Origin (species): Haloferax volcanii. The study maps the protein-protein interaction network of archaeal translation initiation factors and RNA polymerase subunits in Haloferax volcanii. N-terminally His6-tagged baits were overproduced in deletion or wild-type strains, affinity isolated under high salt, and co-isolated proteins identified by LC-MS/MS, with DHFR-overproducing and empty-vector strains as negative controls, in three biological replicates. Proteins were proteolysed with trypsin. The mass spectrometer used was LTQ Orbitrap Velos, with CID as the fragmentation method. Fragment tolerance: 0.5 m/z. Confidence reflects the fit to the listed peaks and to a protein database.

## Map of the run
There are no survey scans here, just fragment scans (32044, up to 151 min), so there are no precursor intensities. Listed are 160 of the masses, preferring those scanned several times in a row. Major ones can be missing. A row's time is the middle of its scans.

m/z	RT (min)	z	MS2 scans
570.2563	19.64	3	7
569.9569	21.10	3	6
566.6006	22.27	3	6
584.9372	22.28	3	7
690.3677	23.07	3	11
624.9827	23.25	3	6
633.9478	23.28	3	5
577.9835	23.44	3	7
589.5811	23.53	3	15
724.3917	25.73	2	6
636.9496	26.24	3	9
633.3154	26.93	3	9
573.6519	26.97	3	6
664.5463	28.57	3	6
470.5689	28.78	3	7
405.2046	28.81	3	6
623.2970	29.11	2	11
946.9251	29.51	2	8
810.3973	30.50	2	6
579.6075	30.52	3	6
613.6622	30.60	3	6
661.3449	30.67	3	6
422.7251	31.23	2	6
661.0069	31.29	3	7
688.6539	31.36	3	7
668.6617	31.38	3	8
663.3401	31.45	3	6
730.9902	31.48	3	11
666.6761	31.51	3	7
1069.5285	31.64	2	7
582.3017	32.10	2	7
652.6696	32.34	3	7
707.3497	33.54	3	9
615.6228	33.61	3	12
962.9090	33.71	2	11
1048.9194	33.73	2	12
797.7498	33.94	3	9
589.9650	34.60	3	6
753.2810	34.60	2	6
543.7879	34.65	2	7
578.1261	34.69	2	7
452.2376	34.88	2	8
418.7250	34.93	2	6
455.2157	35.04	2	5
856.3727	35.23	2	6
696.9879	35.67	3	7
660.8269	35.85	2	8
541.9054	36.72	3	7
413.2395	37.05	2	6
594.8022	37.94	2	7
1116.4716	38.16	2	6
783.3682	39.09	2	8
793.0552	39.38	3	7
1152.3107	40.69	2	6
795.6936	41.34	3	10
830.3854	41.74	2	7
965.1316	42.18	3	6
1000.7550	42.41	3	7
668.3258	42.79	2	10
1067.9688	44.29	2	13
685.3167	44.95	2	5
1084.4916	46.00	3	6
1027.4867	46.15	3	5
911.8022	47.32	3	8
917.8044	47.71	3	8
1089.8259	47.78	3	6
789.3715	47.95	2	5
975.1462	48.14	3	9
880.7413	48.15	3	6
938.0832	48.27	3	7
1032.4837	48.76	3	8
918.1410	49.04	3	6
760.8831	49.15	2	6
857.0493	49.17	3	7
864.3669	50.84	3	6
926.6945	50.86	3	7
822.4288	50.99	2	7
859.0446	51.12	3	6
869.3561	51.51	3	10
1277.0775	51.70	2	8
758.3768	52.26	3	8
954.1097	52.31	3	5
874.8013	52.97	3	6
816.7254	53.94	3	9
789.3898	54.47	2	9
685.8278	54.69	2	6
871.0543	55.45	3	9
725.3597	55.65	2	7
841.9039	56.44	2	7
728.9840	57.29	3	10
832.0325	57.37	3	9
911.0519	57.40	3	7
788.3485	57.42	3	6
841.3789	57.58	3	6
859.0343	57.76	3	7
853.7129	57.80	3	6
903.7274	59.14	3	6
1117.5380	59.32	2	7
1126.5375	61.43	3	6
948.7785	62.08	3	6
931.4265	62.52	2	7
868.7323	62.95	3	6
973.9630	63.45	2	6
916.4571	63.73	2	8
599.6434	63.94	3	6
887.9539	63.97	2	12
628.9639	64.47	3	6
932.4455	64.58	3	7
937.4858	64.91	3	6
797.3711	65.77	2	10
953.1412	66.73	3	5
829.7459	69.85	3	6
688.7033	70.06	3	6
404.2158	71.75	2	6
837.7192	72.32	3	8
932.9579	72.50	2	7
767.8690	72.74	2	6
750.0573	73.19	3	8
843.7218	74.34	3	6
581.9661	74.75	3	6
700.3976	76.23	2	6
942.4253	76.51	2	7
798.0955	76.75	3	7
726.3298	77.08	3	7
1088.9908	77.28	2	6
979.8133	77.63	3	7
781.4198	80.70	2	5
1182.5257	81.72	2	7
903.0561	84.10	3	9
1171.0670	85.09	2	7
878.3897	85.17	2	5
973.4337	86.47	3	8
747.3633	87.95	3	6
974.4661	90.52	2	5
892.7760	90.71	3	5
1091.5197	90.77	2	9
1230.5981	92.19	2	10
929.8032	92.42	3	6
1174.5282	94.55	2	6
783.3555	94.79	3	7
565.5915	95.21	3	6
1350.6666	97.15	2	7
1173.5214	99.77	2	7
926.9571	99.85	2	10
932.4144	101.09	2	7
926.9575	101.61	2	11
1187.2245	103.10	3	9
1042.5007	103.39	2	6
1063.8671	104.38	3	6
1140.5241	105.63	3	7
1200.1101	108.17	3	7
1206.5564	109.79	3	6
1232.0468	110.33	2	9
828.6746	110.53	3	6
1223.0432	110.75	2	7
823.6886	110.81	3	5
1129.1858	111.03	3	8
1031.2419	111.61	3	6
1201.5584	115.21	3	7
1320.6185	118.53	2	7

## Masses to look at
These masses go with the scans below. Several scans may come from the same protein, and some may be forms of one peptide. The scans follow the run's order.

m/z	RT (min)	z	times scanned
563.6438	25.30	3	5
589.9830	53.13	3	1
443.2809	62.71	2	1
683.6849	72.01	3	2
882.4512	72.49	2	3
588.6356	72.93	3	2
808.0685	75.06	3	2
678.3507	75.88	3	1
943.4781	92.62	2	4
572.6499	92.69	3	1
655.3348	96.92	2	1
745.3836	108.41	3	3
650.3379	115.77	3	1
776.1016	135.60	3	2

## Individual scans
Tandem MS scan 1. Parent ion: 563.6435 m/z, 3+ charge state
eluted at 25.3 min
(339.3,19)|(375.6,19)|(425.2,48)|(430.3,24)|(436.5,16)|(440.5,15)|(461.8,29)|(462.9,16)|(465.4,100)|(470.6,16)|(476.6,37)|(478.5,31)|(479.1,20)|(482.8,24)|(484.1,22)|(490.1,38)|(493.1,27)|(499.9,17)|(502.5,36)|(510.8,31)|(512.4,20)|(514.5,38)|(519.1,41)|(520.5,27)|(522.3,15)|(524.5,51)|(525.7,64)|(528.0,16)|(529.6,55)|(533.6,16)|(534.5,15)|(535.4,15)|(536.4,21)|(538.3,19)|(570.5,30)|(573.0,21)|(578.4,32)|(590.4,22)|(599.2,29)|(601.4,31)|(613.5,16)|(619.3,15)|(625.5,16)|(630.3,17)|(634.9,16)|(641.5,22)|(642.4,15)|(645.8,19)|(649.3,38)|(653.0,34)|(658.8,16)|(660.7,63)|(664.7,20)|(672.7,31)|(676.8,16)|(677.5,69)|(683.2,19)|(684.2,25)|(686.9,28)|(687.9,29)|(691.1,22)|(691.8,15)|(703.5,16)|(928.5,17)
Proposed peptide: RLDKPTSTIHDHLR
Reliability: 70%
Peak identities: y(3) +HLR 425.2, y(5) +HD 677.5, y(5)++ 339.3, y(8)++ +STI 490.1, y(11)++ +KPT 653.0, y(4)-H2O 522.3

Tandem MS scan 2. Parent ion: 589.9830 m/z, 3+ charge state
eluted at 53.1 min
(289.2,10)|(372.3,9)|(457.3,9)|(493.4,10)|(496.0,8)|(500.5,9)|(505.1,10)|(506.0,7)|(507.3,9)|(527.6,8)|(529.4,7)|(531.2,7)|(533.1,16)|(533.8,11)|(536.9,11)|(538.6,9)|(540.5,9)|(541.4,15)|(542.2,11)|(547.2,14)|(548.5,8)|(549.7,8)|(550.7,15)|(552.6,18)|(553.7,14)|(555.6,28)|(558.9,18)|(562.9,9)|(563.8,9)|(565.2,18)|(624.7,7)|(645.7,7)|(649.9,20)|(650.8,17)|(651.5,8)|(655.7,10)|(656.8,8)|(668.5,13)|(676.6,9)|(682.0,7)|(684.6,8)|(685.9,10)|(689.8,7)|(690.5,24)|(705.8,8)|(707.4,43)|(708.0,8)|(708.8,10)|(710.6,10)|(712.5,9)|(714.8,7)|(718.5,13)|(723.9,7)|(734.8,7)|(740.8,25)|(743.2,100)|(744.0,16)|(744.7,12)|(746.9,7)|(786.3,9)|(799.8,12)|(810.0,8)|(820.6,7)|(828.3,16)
Proposed peptide: LGIADEALPKAERDNR
Reliability: 95%
Peak identities: y(2) +NR 289.2, y(8)++ 493.4, y(11)++ +EAL 649.9, y(12)++ +D 707.4, y(13)++ +A 743.2, b(10)++ 505.1, b(11)++ +A 540.5

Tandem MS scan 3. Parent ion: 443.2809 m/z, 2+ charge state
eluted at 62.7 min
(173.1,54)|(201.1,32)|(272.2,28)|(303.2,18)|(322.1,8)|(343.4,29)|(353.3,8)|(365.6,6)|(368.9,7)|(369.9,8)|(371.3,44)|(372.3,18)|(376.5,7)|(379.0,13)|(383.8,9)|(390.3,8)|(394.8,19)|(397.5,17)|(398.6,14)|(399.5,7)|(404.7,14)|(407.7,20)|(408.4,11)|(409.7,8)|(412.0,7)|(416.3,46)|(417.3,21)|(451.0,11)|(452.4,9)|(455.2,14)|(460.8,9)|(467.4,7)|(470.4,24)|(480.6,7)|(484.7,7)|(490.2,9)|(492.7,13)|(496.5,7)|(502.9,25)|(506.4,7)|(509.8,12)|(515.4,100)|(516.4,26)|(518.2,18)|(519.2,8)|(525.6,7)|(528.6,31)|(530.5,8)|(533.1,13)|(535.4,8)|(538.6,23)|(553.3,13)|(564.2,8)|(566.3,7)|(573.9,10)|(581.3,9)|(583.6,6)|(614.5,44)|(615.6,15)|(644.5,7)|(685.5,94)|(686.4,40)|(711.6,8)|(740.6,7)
Proposed peptide: SLAVVLQR
Reliability: 99%
Peak identities: y(2) +QR 303.2, y(3) +L 416.3, y(4) +V 515.4, y(5) +V 614.5, y(6) +A 685.5, y(6)++ 343.4, b(2) +SL 201.1, b(3) +A 272.2, b(4) +V 371.3, b(5) +V 470.4, b(6) +L 583.6, b(7) +Q 711.6, b(4)-H2O 353.3, b(5)-H2O 452.4, a(2) 173.1, y(4) iso1 516.4, y(5) iso1 615.6, y(6) iso1 686.4

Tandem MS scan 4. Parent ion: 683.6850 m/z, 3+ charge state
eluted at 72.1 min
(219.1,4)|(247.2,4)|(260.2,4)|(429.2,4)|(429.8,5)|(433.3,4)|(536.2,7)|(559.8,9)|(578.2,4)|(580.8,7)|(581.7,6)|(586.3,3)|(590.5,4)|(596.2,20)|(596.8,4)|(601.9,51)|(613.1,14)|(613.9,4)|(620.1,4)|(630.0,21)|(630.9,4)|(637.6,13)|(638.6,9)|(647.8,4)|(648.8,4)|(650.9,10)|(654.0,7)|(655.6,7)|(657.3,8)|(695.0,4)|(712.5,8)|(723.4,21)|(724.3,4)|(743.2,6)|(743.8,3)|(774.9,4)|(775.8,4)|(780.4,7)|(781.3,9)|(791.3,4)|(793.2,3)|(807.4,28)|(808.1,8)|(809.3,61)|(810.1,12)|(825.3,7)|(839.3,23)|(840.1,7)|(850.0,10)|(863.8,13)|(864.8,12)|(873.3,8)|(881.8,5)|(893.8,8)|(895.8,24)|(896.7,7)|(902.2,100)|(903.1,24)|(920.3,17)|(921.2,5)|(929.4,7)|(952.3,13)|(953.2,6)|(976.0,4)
Proposed peptide: M[+15.9949]REERFTEELPNQILK
Reliability: 99%
Peak identities: y(2) +LK 260.2, y(6) 712.5, y(13)++ 809.3, y(14)++ +E 873.3, b(9)++ 613.1, b(12)++ +LPN 774.9, b(13)++ +Q 839.3, b(13)+++ 559.8, b(14)++ +I 895.8, b(15)++ +L 952.3, y(7)-H2O 807.4

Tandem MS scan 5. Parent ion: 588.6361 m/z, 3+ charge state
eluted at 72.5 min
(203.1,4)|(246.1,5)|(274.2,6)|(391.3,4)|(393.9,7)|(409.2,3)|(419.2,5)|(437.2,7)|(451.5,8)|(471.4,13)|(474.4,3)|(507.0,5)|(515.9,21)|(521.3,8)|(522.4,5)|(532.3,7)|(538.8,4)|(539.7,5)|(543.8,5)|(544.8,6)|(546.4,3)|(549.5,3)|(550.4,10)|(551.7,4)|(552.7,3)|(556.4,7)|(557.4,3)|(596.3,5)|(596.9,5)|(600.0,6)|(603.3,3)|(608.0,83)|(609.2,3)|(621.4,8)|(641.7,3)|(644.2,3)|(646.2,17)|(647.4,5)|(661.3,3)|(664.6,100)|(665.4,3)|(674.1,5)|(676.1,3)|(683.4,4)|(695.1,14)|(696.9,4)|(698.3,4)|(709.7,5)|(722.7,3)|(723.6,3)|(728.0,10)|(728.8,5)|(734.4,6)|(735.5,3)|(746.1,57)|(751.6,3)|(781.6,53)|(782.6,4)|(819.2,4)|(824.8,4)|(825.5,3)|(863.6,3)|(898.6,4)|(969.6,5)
Proposed peptide: SDAYLALEDGRVVEAR
Reliability: 99%
Peak identities: y(4) 474.4, y(8)++ 451.5, y(9)++ +E 515.9, y(11)++ +AL 608.0, y(12)++ +L 664.6, y(13)++ +Y 746.1, y(14)++ +A 781.6, b(2) +SD 203.1, b(3) +A 274.2, b(4) +Y 437.2, b(5) +L 550.4, b(6) +A 621.4, b(7) +L 734.4, b(8) +E 863.6, b(12)++ 646.2, b(13)++ +V 695.1, b(4)-H2O 419.2, b(6)-H2O 603.3, b(7) iso1 735.5

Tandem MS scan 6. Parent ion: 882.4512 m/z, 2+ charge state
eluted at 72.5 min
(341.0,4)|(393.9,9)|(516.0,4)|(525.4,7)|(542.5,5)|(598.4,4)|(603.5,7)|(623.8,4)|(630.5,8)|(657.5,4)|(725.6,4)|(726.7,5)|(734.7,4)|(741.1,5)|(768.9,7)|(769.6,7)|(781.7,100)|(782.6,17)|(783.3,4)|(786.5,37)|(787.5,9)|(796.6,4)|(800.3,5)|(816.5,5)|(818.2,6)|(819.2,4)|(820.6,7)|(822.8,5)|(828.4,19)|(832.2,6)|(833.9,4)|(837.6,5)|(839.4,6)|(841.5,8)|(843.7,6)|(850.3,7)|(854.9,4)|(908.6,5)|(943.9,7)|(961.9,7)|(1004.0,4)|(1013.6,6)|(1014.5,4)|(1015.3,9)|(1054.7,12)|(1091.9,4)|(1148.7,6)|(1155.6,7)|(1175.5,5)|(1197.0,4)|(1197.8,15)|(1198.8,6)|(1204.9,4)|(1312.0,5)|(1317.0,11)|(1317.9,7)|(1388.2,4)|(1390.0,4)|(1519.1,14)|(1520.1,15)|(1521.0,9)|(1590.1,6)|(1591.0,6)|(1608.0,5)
Proposed peptide: SDAYLALEDGRVVEAR
Reliability: 90%
Peak identities: y(7) 786.5, y(14)++ 781.7, y(9)-NH3 1013.6, y(11)-NH3 1197.8, b(6)-H2O 603.5, y(7) iso1 787.5, y(9)-NH3 iso1 1014.5, y(11)-NH3 iso1 1198.8

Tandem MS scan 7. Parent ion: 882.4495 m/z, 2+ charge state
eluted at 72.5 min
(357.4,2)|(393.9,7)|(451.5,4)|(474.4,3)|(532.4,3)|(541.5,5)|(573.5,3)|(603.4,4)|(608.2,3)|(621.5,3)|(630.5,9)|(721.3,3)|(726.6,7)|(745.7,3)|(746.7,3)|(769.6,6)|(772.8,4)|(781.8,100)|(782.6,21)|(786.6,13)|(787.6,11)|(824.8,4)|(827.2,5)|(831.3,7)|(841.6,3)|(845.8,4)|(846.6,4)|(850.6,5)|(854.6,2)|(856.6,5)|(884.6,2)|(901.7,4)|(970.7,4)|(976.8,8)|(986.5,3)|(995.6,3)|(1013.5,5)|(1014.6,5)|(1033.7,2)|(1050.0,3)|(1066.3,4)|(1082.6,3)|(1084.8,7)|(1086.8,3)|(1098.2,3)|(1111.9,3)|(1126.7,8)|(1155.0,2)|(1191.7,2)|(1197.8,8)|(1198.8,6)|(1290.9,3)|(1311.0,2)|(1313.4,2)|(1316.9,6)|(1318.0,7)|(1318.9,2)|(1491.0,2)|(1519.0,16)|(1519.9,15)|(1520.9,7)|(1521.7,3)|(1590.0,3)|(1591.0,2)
The same neutral mass as scan 5, at another charge and at about the same time. Shared peaks include scan 5's b(6), y(4) and y(14)++.
Proposed peptide: SDAYLALEDGRVVEAR
Reliability: 99%
Peak identities: y(4) 474.4, y(7) +GRV 786.6, y(14)++ 781.8, b(6) 621.5, b(11) 1191.7, b(14) +VVE 1519.0, b(15) +A 1590.0, y(9)-NH3 1013.5, b(5)-H2O 532.4, b(6)-H2O 603.4, b(14) iso1 1519.9, b(15) iso1 1591.0

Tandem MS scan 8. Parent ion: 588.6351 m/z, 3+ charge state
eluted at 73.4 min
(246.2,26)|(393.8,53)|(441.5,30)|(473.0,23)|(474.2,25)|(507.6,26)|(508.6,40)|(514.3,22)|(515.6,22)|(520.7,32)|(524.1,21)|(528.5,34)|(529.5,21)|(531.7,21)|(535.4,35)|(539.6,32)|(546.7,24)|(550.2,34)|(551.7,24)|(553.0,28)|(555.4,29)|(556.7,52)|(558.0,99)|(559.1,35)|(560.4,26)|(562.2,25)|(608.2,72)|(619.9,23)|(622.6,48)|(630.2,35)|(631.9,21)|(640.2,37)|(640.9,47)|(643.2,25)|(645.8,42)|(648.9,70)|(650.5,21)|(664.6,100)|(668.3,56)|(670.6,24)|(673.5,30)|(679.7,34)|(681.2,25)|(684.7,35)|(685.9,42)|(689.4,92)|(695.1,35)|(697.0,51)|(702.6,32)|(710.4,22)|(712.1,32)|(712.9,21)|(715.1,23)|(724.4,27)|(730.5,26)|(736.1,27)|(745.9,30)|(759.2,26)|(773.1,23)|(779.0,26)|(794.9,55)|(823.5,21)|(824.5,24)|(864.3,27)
The same precursor as scan 5. Recurring here: scan 5's b(5), b(12)++, y(4), y(11)++, y(12)++ and y(13)++.
Proposed peptide: SDAYLALEDGRVVEAR
Reliability: 99%
Peak identities: y(2) +AR 246.2, y(4) +VE 474.2, y(11)++ 608.2, y(12)++ +L 664.6, y(13)++ +Y 745.9, b(5) 550.2, b(12)++ 645.8, y(5)-H2O 555.4

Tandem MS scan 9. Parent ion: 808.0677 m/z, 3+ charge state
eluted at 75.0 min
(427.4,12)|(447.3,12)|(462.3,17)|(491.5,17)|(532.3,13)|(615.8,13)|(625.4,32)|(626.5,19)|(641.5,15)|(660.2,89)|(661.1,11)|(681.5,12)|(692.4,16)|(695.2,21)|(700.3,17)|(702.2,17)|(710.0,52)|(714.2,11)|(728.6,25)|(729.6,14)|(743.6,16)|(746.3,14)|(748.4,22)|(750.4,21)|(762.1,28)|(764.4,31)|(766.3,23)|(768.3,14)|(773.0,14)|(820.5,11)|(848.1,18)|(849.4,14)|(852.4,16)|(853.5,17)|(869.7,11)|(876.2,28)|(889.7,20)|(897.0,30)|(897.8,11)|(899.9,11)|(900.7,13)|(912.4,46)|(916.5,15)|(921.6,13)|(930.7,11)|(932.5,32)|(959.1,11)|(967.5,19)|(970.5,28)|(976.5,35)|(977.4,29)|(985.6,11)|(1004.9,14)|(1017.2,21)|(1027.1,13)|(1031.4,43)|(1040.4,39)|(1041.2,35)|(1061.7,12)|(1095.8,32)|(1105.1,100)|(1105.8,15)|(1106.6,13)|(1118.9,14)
Proposed peptide: TLEQQEYLVKEGDTYYVSTR
Reliability: 90%
Peak identities: y(4) 462.3, y(5) +Y 625.4, y(11)++ 660.2, y(15)++ 912.4, y(16)++ +Q 976.5, y(17)++ +Q 1040.4, b(11)++ 681.5

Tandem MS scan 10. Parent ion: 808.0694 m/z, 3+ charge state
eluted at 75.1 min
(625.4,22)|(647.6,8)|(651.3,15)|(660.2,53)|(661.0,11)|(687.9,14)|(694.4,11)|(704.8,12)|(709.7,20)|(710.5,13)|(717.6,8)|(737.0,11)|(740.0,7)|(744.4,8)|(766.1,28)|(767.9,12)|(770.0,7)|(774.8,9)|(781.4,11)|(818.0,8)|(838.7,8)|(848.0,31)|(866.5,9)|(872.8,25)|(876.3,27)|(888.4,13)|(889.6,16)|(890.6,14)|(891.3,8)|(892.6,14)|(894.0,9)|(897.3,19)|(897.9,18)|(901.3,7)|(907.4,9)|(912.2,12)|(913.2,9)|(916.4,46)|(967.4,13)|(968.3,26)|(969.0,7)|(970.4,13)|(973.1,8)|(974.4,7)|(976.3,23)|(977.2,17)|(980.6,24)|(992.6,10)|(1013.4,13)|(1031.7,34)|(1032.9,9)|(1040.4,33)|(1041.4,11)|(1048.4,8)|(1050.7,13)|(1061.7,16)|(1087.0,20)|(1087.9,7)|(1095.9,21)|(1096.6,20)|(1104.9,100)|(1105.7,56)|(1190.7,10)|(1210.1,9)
Same precursor as scan 9 and at about the same time. The peaks in common include that scan's y(5), y(11)++, y(15)++, y(16)++ and y(17)++.
Proposed peptide: TLEQQEYLVKEGDTYYVSTR
Reliability: 90%
Peak identities: y(5) 625.4, y(7) +TY 889.6, y(9) +GD 1061.7, y(10) +E 1190.7, y(11)++ +K 660.2, y(12)++ +V 709.7, y(13)++ +L 766.1, y(15)++ +EY 912.2, y(16)++ +Q 976.3, y(17)++ +Q 1040.4, y(18)++ +E 1104.9, b(7) 892.6, b(14)++ 818.0, y(14)-H2O++ 838.7

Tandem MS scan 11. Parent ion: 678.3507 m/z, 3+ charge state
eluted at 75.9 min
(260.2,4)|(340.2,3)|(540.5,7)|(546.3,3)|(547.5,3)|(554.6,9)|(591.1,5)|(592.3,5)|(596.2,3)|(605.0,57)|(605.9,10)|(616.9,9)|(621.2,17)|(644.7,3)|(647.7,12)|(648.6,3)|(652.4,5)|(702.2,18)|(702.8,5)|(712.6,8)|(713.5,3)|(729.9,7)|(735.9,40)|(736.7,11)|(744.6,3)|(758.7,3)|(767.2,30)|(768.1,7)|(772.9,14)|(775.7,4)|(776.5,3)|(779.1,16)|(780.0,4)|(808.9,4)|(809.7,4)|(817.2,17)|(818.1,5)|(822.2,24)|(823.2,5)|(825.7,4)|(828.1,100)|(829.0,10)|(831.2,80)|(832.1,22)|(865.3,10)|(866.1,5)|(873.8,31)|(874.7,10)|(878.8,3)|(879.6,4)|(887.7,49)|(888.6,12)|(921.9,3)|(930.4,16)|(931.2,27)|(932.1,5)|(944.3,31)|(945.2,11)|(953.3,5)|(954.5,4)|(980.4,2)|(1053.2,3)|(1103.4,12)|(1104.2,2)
Against scan 4, this peptide measures about 16.00 Da lighter. Recurring here: scan 4's y(6), y(13)++ and y(14)++. Moved by the same mass, divided by the ion's charge: scan 4's b(9)++ to 605.0, b(12)++ to 767.2, b(13)++ to 831.2, b(13)+++ to 554.6, b(14)++ to 887.7.
Proposed peptide: MREERFTEELPNQILK
Reliability: 90%
Peak identities: y(6) 712.6, y(7) +L 825.7, y(12)++ 744.6, y(13)++ +E 808.9, y(14)++ +E 873.8, b(4) 546.3, b(5) +R 702.2, b(8)++ +FTE 540.5, b(9)++ +E 605.0, b(12)++ +LPN 767.2, b(13)++ +Q 831.2, b(13)+++ 554.6, b(14)++ +I 887.7, b(15)++ +L 944.3, b(13)-H2O++ 822.2, y(6) iso1 713.5

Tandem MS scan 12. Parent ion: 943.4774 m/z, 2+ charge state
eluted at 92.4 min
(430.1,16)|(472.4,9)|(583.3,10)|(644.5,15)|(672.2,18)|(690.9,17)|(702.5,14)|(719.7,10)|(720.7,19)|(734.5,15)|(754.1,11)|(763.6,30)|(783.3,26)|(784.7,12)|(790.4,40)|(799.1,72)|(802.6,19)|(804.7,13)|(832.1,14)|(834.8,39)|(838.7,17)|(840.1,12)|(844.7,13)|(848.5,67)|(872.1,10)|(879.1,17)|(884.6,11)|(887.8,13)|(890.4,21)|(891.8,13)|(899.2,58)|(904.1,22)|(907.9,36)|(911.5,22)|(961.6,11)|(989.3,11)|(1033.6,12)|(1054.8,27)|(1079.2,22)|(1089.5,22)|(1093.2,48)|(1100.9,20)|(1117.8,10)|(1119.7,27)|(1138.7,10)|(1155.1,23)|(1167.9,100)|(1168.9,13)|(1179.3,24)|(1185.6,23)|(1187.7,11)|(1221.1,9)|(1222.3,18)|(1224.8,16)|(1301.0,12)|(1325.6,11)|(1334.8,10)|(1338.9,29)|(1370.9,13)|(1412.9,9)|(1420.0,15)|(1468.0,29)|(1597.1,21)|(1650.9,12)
Proposed peptide: AVLGELDARELGNEEVTA
Reliability: 99%
Peak identities: y(9) 961.6, y(10) +R 1117.8, b(10) 1054.8, b(11) +L 1167.9, b(12) +G 1224.8, b(13) +N 1338.9, b(14) +E 1468.0, b(15) +E 1597.1, b(15)++ 799.1, b(16)++ +V 848.5, y(6)-H2O 644.5, y(7)-NH3 702.5, b(17)++ or y(17)-H2O++ 899.2, b(11) iso1 1168.9

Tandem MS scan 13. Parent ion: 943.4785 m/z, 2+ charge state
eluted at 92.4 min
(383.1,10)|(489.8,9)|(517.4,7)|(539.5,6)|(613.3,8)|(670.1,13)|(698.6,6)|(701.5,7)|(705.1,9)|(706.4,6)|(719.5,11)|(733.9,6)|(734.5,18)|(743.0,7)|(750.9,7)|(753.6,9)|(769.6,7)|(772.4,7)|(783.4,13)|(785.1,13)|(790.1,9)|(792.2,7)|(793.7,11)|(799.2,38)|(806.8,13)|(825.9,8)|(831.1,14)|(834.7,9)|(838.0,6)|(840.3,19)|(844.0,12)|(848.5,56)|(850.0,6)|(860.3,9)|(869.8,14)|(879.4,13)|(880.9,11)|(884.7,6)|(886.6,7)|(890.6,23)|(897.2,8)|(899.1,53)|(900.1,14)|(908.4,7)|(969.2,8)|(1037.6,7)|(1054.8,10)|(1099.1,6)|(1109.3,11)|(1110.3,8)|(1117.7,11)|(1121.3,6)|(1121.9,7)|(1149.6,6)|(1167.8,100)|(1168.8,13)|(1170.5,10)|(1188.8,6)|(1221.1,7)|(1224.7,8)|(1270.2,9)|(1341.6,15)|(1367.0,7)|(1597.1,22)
The same precursor as scan 12 and at about the same time. Shared peaks include that scan's b(10), b(11), b(12), b(15), b(15)++, b(16)++ and y(10).
Proposed peptide: AVLGELDARELGNEEVTA
Reliability: 99%
Peak identities: y(7) 719.5, y(10) +REL 1117.7, y(11) +A 1188.8, b(7) 698.6, b(8) +A 769.6, b(10) +RE 1054.8, b(11) +L 1167.8, b(12) +G 1224.7, b(13)++ +N 670.1, b(14)++ +E 734.5, b(15) +E 1597.1, b(15)++ 799.2, b(16)++ +V 848.5, y(7)-H2O 701.5, b(10)-NH3 1037.6, b(17)++ or y(17)-H2O++ 899.1, b(11) iso1 1168.8

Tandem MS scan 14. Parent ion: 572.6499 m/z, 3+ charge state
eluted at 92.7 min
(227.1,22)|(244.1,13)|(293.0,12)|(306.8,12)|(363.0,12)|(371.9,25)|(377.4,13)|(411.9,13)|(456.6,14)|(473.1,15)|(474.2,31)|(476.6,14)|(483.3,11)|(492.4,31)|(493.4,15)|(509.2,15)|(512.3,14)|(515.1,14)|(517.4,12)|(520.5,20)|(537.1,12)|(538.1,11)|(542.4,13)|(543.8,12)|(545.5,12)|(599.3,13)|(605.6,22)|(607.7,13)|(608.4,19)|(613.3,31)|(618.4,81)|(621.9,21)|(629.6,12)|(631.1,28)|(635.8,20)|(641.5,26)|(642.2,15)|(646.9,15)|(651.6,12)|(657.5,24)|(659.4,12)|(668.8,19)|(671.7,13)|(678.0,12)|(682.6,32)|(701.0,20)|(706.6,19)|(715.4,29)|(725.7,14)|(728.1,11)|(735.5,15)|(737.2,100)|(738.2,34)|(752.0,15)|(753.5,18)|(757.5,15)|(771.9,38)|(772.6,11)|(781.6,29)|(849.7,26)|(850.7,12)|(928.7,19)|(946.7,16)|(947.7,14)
Proposed peptide: SRPDRASPPFLGFLR
Reliability: 99%
Peak identities: y(4) 492.4, y(5) +L 605.6, y(7) +PF 849.7, y(8) +P 946.7, y(8)++ 474.2, y(9)++ +S 517.4, y(11)++ +RA 631.1, y(13)++ +PD 737.2, b(5)++ 306.8, b(11)++ 613.3, b(12)++ +G 641.5, b(14)++ +FL 771.9, y(7) iso1 850.7

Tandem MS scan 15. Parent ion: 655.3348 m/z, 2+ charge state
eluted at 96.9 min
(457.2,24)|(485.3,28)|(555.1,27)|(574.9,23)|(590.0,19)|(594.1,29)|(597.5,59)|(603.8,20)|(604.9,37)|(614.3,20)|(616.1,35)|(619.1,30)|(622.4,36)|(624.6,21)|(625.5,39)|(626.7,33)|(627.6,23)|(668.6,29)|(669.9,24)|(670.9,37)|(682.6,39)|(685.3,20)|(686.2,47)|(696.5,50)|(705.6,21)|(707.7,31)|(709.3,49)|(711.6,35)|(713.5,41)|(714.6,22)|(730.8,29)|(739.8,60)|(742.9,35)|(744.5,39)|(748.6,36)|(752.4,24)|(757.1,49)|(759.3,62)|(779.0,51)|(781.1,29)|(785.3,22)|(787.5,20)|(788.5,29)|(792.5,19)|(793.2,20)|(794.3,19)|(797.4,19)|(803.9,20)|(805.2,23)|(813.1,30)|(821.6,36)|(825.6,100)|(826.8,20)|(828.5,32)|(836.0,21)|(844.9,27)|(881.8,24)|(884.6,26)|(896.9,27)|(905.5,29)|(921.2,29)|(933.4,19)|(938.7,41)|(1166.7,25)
Proposed peptide: SANVIEVNLTYS
Reliability: 90%
Peak identities: y(5) 597.5, y(6) +V 696.5, y(7) +E 825.6, y(8) +I 938.7, b(5) 485.3, b(7) +EV 713.5, b(7) iso1 714.6, y(7) iso1 826.8

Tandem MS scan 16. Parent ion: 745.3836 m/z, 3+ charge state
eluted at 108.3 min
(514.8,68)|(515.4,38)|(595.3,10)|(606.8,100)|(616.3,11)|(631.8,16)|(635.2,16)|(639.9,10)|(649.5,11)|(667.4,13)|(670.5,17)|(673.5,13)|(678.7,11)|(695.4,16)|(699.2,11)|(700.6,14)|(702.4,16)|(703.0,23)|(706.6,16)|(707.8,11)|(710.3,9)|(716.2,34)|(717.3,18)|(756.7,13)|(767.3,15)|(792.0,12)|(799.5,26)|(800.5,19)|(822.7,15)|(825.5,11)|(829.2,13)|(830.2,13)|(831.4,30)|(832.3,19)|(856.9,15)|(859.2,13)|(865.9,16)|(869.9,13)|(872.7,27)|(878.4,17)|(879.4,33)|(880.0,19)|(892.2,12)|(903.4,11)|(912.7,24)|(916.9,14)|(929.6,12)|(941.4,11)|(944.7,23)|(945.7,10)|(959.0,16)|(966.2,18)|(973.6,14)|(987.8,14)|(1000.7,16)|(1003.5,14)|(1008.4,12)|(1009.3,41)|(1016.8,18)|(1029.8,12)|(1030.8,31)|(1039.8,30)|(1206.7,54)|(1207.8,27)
Proposed peptide: SITDREELFDVLEQVRER
Reliability: 90%
Peak identities: y(7) 929.6, y(8)++ +V 514.8, y(14)+++ 606.8, b(10) 1206.7, b(12)++ +VL 710.3, b(16)++ 966.2, b(17)++ +E 1030.8, y(5)-NH3 670.5, y(6)-NH3 799.5, b(6) or y(11)++ 702.4, b(7) or y(13)++ 831.4, b(10) iso1 1207.8

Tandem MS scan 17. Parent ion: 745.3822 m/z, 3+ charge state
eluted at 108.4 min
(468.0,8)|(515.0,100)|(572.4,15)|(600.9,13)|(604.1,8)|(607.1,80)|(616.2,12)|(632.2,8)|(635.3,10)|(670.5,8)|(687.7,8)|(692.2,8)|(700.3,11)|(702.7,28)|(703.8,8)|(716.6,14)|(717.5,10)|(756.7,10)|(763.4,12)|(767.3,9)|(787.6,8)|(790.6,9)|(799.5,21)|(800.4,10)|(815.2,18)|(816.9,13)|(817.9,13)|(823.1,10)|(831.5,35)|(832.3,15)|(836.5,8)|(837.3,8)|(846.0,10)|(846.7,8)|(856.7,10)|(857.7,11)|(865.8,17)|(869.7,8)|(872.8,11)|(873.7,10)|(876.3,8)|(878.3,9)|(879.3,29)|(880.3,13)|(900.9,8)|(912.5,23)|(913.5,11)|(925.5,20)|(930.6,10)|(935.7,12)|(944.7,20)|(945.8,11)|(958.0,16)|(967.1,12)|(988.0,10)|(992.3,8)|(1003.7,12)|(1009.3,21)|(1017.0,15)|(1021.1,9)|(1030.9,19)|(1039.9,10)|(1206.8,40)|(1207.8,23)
Same precursor as scan 16 and at about the same time. The peaks in common include scan 16's b(10), b(17)++, y(8)++ and y(14)+++.
Proposed peptide: SITDREELFDVLEQVRER
Reliability: 99%
Peak identities: y(8)++ 515.0, y(9)++ +D 572.4, y(12)++ +ELF 767.3, y(14)+++ +RE 607.1, b(8) 944.7, b(10) +FD 1206.8, b(10)++ 604.1, b(17)++ 1030.9, y(5)-NH3 670.5, y(5) or b(17)+++ 687.7, y(11)++ or b(6) 702.7, b(7) or y(13)++ 831.5, b(8) iso1 945.8, b(10) iso1 1207.8

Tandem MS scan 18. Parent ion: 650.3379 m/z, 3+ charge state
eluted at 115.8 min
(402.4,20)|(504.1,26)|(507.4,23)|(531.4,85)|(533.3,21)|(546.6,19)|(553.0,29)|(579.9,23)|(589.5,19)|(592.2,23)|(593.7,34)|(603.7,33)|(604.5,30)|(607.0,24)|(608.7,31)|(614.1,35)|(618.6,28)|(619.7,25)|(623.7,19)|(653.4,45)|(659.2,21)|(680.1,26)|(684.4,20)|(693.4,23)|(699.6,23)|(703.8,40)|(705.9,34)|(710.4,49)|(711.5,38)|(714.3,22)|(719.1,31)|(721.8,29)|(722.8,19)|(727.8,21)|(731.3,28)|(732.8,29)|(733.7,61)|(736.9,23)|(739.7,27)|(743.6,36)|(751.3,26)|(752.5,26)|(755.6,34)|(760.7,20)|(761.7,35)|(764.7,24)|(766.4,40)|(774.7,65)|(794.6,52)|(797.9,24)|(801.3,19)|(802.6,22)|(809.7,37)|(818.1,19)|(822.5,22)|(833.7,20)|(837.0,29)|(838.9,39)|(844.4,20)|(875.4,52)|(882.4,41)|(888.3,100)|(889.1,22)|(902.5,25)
Proposed peptide: SITDREELFDVLEQVR
Reliability: 90%
Peak identities: y(3) +QVR 402.4, y(4) +E 531.4, y(6) +VL 743.6, y(14)++ 875.4, b(10)++ 603.7, b(11)++ +V 653.4, b(13)++ +LE 774.7, b(15)++ +QV 888.3, b(6)-H2O 684.4

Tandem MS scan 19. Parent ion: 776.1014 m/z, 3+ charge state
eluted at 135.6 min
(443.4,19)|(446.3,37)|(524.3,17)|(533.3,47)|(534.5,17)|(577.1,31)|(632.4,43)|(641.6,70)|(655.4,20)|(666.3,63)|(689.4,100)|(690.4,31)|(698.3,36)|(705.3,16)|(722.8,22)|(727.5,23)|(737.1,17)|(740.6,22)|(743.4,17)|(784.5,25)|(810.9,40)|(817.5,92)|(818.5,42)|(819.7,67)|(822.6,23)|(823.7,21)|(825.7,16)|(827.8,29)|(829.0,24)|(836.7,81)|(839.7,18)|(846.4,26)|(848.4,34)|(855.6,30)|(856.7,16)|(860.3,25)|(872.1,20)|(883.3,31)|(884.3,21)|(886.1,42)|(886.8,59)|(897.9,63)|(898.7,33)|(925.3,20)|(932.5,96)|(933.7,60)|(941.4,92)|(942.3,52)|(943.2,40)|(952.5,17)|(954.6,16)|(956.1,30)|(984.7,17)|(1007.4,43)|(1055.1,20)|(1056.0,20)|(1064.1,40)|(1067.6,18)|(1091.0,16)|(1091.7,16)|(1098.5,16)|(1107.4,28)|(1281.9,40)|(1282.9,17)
Proposed peptide: ISLELVDLLRELDGAGVSEVAK
Reliability: 99%
Peak identities: y(4) 446.3, y(5) +S 533.3, y(6) +V 632.4, y(7) +G 689.4, y(9) +GA 817.5, y(10) +D 932.5, y(13)++ +REL 666.3, y(14)++ +L 722.8, y(16)++ +DL 836.7, y(17)++ +V 886.1, y(19)++ +EL 1007.4, y(20)++ +L 1064.1, y(21)++ +S 1107.4, b(4) 443.4, b(6) +LV 655.4, b(10)++ 577.1, b(11) +E 1281.9, b(11)++ 641.6, b(12)++ +L 698.3, b(15)++ +DGA 819.7, b(16)++ +G 848.4, b(17)++ +V 897.9, b(18)++ +S 941.4, b(21)++ +EVA 1091.0, y(8)-NH3 743.4, y(5) iso1 534.5, y(7) iso1 690.4, y(9) iso1 818.5, y(10) iso1 933.7, b(11) iso1 1282.9

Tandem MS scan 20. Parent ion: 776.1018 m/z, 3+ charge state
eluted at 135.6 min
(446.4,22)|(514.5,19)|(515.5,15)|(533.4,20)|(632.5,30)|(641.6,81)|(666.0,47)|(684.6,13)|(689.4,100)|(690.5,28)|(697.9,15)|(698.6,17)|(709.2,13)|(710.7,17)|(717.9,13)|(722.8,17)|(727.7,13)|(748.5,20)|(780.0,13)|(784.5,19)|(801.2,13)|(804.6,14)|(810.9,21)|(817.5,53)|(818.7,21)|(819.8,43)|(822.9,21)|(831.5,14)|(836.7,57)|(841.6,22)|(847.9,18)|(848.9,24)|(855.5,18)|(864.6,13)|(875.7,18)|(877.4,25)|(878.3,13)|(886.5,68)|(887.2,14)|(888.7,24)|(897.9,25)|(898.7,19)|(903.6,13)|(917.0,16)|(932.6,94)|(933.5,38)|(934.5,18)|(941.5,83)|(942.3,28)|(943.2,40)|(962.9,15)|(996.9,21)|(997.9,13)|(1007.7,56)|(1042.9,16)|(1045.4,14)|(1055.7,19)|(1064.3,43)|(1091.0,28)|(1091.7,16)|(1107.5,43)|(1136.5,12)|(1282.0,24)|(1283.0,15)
The same precursor as scan 19 and at about the same time. Recurring here: scan 19's y(6), y(7), y(9), y(10), y(13)++, y(14)++, y(16)++ and y(21)++.
Proposed peptide: ISLELVDLLRELDGAGVSEVAK
Reliability: 99%
Peak identities: y(4) 446.4, y(5) +S 533.4, y(6) +V 632.5, y(7) +G 689.4, y(9) +GA 817.5, y(10) +D 932.6, y(13)++ +REL 666.0, y(14)++ +L 722.8, y(16)++ +DL 836.7, y(21)++ 1107.5, b(11) 1282.0, b(11)++ 641.6, b(15)++ 819.8, b(17)++ +GV 897.9, b(18)++ +S 941.5, b(21)++ +EVA 1091.0, b(17)-H2O++ 888.7, y(7) iso1 690.5, y(9) iso1 818.7, y(10) iso1 933.5, b(11) iso1 1283.0

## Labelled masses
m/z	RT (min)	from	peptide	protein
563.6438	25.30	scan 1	RLDKPTSTIHDHLR (uncertain)	IclR family transcriptional regulator (A0A8T5BYD9), if the peptide is right
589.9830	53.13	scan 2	LGIADEALPKAERDNR	pyrG
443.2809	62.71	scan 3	SLAVVLQR	lacZ
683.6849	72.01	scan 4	M[+15.9949]REERFTEELPNQILK	IclR family transcriptional regulator (A0A8T5BYD9)
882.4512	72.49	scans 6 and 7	SDAYLALEDGRVVEAR	carA
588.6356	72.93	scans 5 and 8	SDAYLALEDGRVVEAR	carA
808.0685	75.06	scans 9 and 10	TLEQQEYLVKEGDTYYVSTR	IclR family transcriptional regulator (A0A8T5BYD9)
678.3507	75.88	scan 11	MREERFTEELPNQILK	IclR family transcriptional regulator (A0A8T5BYD9)
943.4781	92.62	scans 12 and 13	AVLGELDARELGNEEVTA	pyrG
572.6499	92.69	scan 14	SRPDRASPPFLGFLR	pyrG
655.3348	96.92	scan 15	SANVIEVNLTYS	IclR family transcriptional regulator (A0A8T5BYD9)
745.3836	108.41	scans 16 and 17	SITDREELFDVLEQVRER	IclR family transcriptional regulator (A0A8T5BYD9)
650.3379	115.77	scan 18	SITDREELFDVLEQVR	IclR family transcriptional regulator (A0A8T5BYD9)
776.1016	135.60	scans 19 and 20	ISLELVDLLRELDGAGVSEVAK	IclR family transcriptional regulator (A0A8T5BYD9)

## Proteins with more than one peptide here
- Scans 2, 12, 13 and 14: 3 peptides of CTP synthase (pyrG, A0A8T5C8X1). These scans cover residues 272-287 and 517-549 of its 549 residues.
- Scans 4, 9, 10, 11, 15, 16, 17, 18, 19 and 20: 6 peptides of IclR family transcriptional regulator (JK351_03295, A0A8T5BYD9). These scans cover residues 12-33, 48-67, 168-185 and 225-252 of its 252 residues. Scan 1 may belong here too.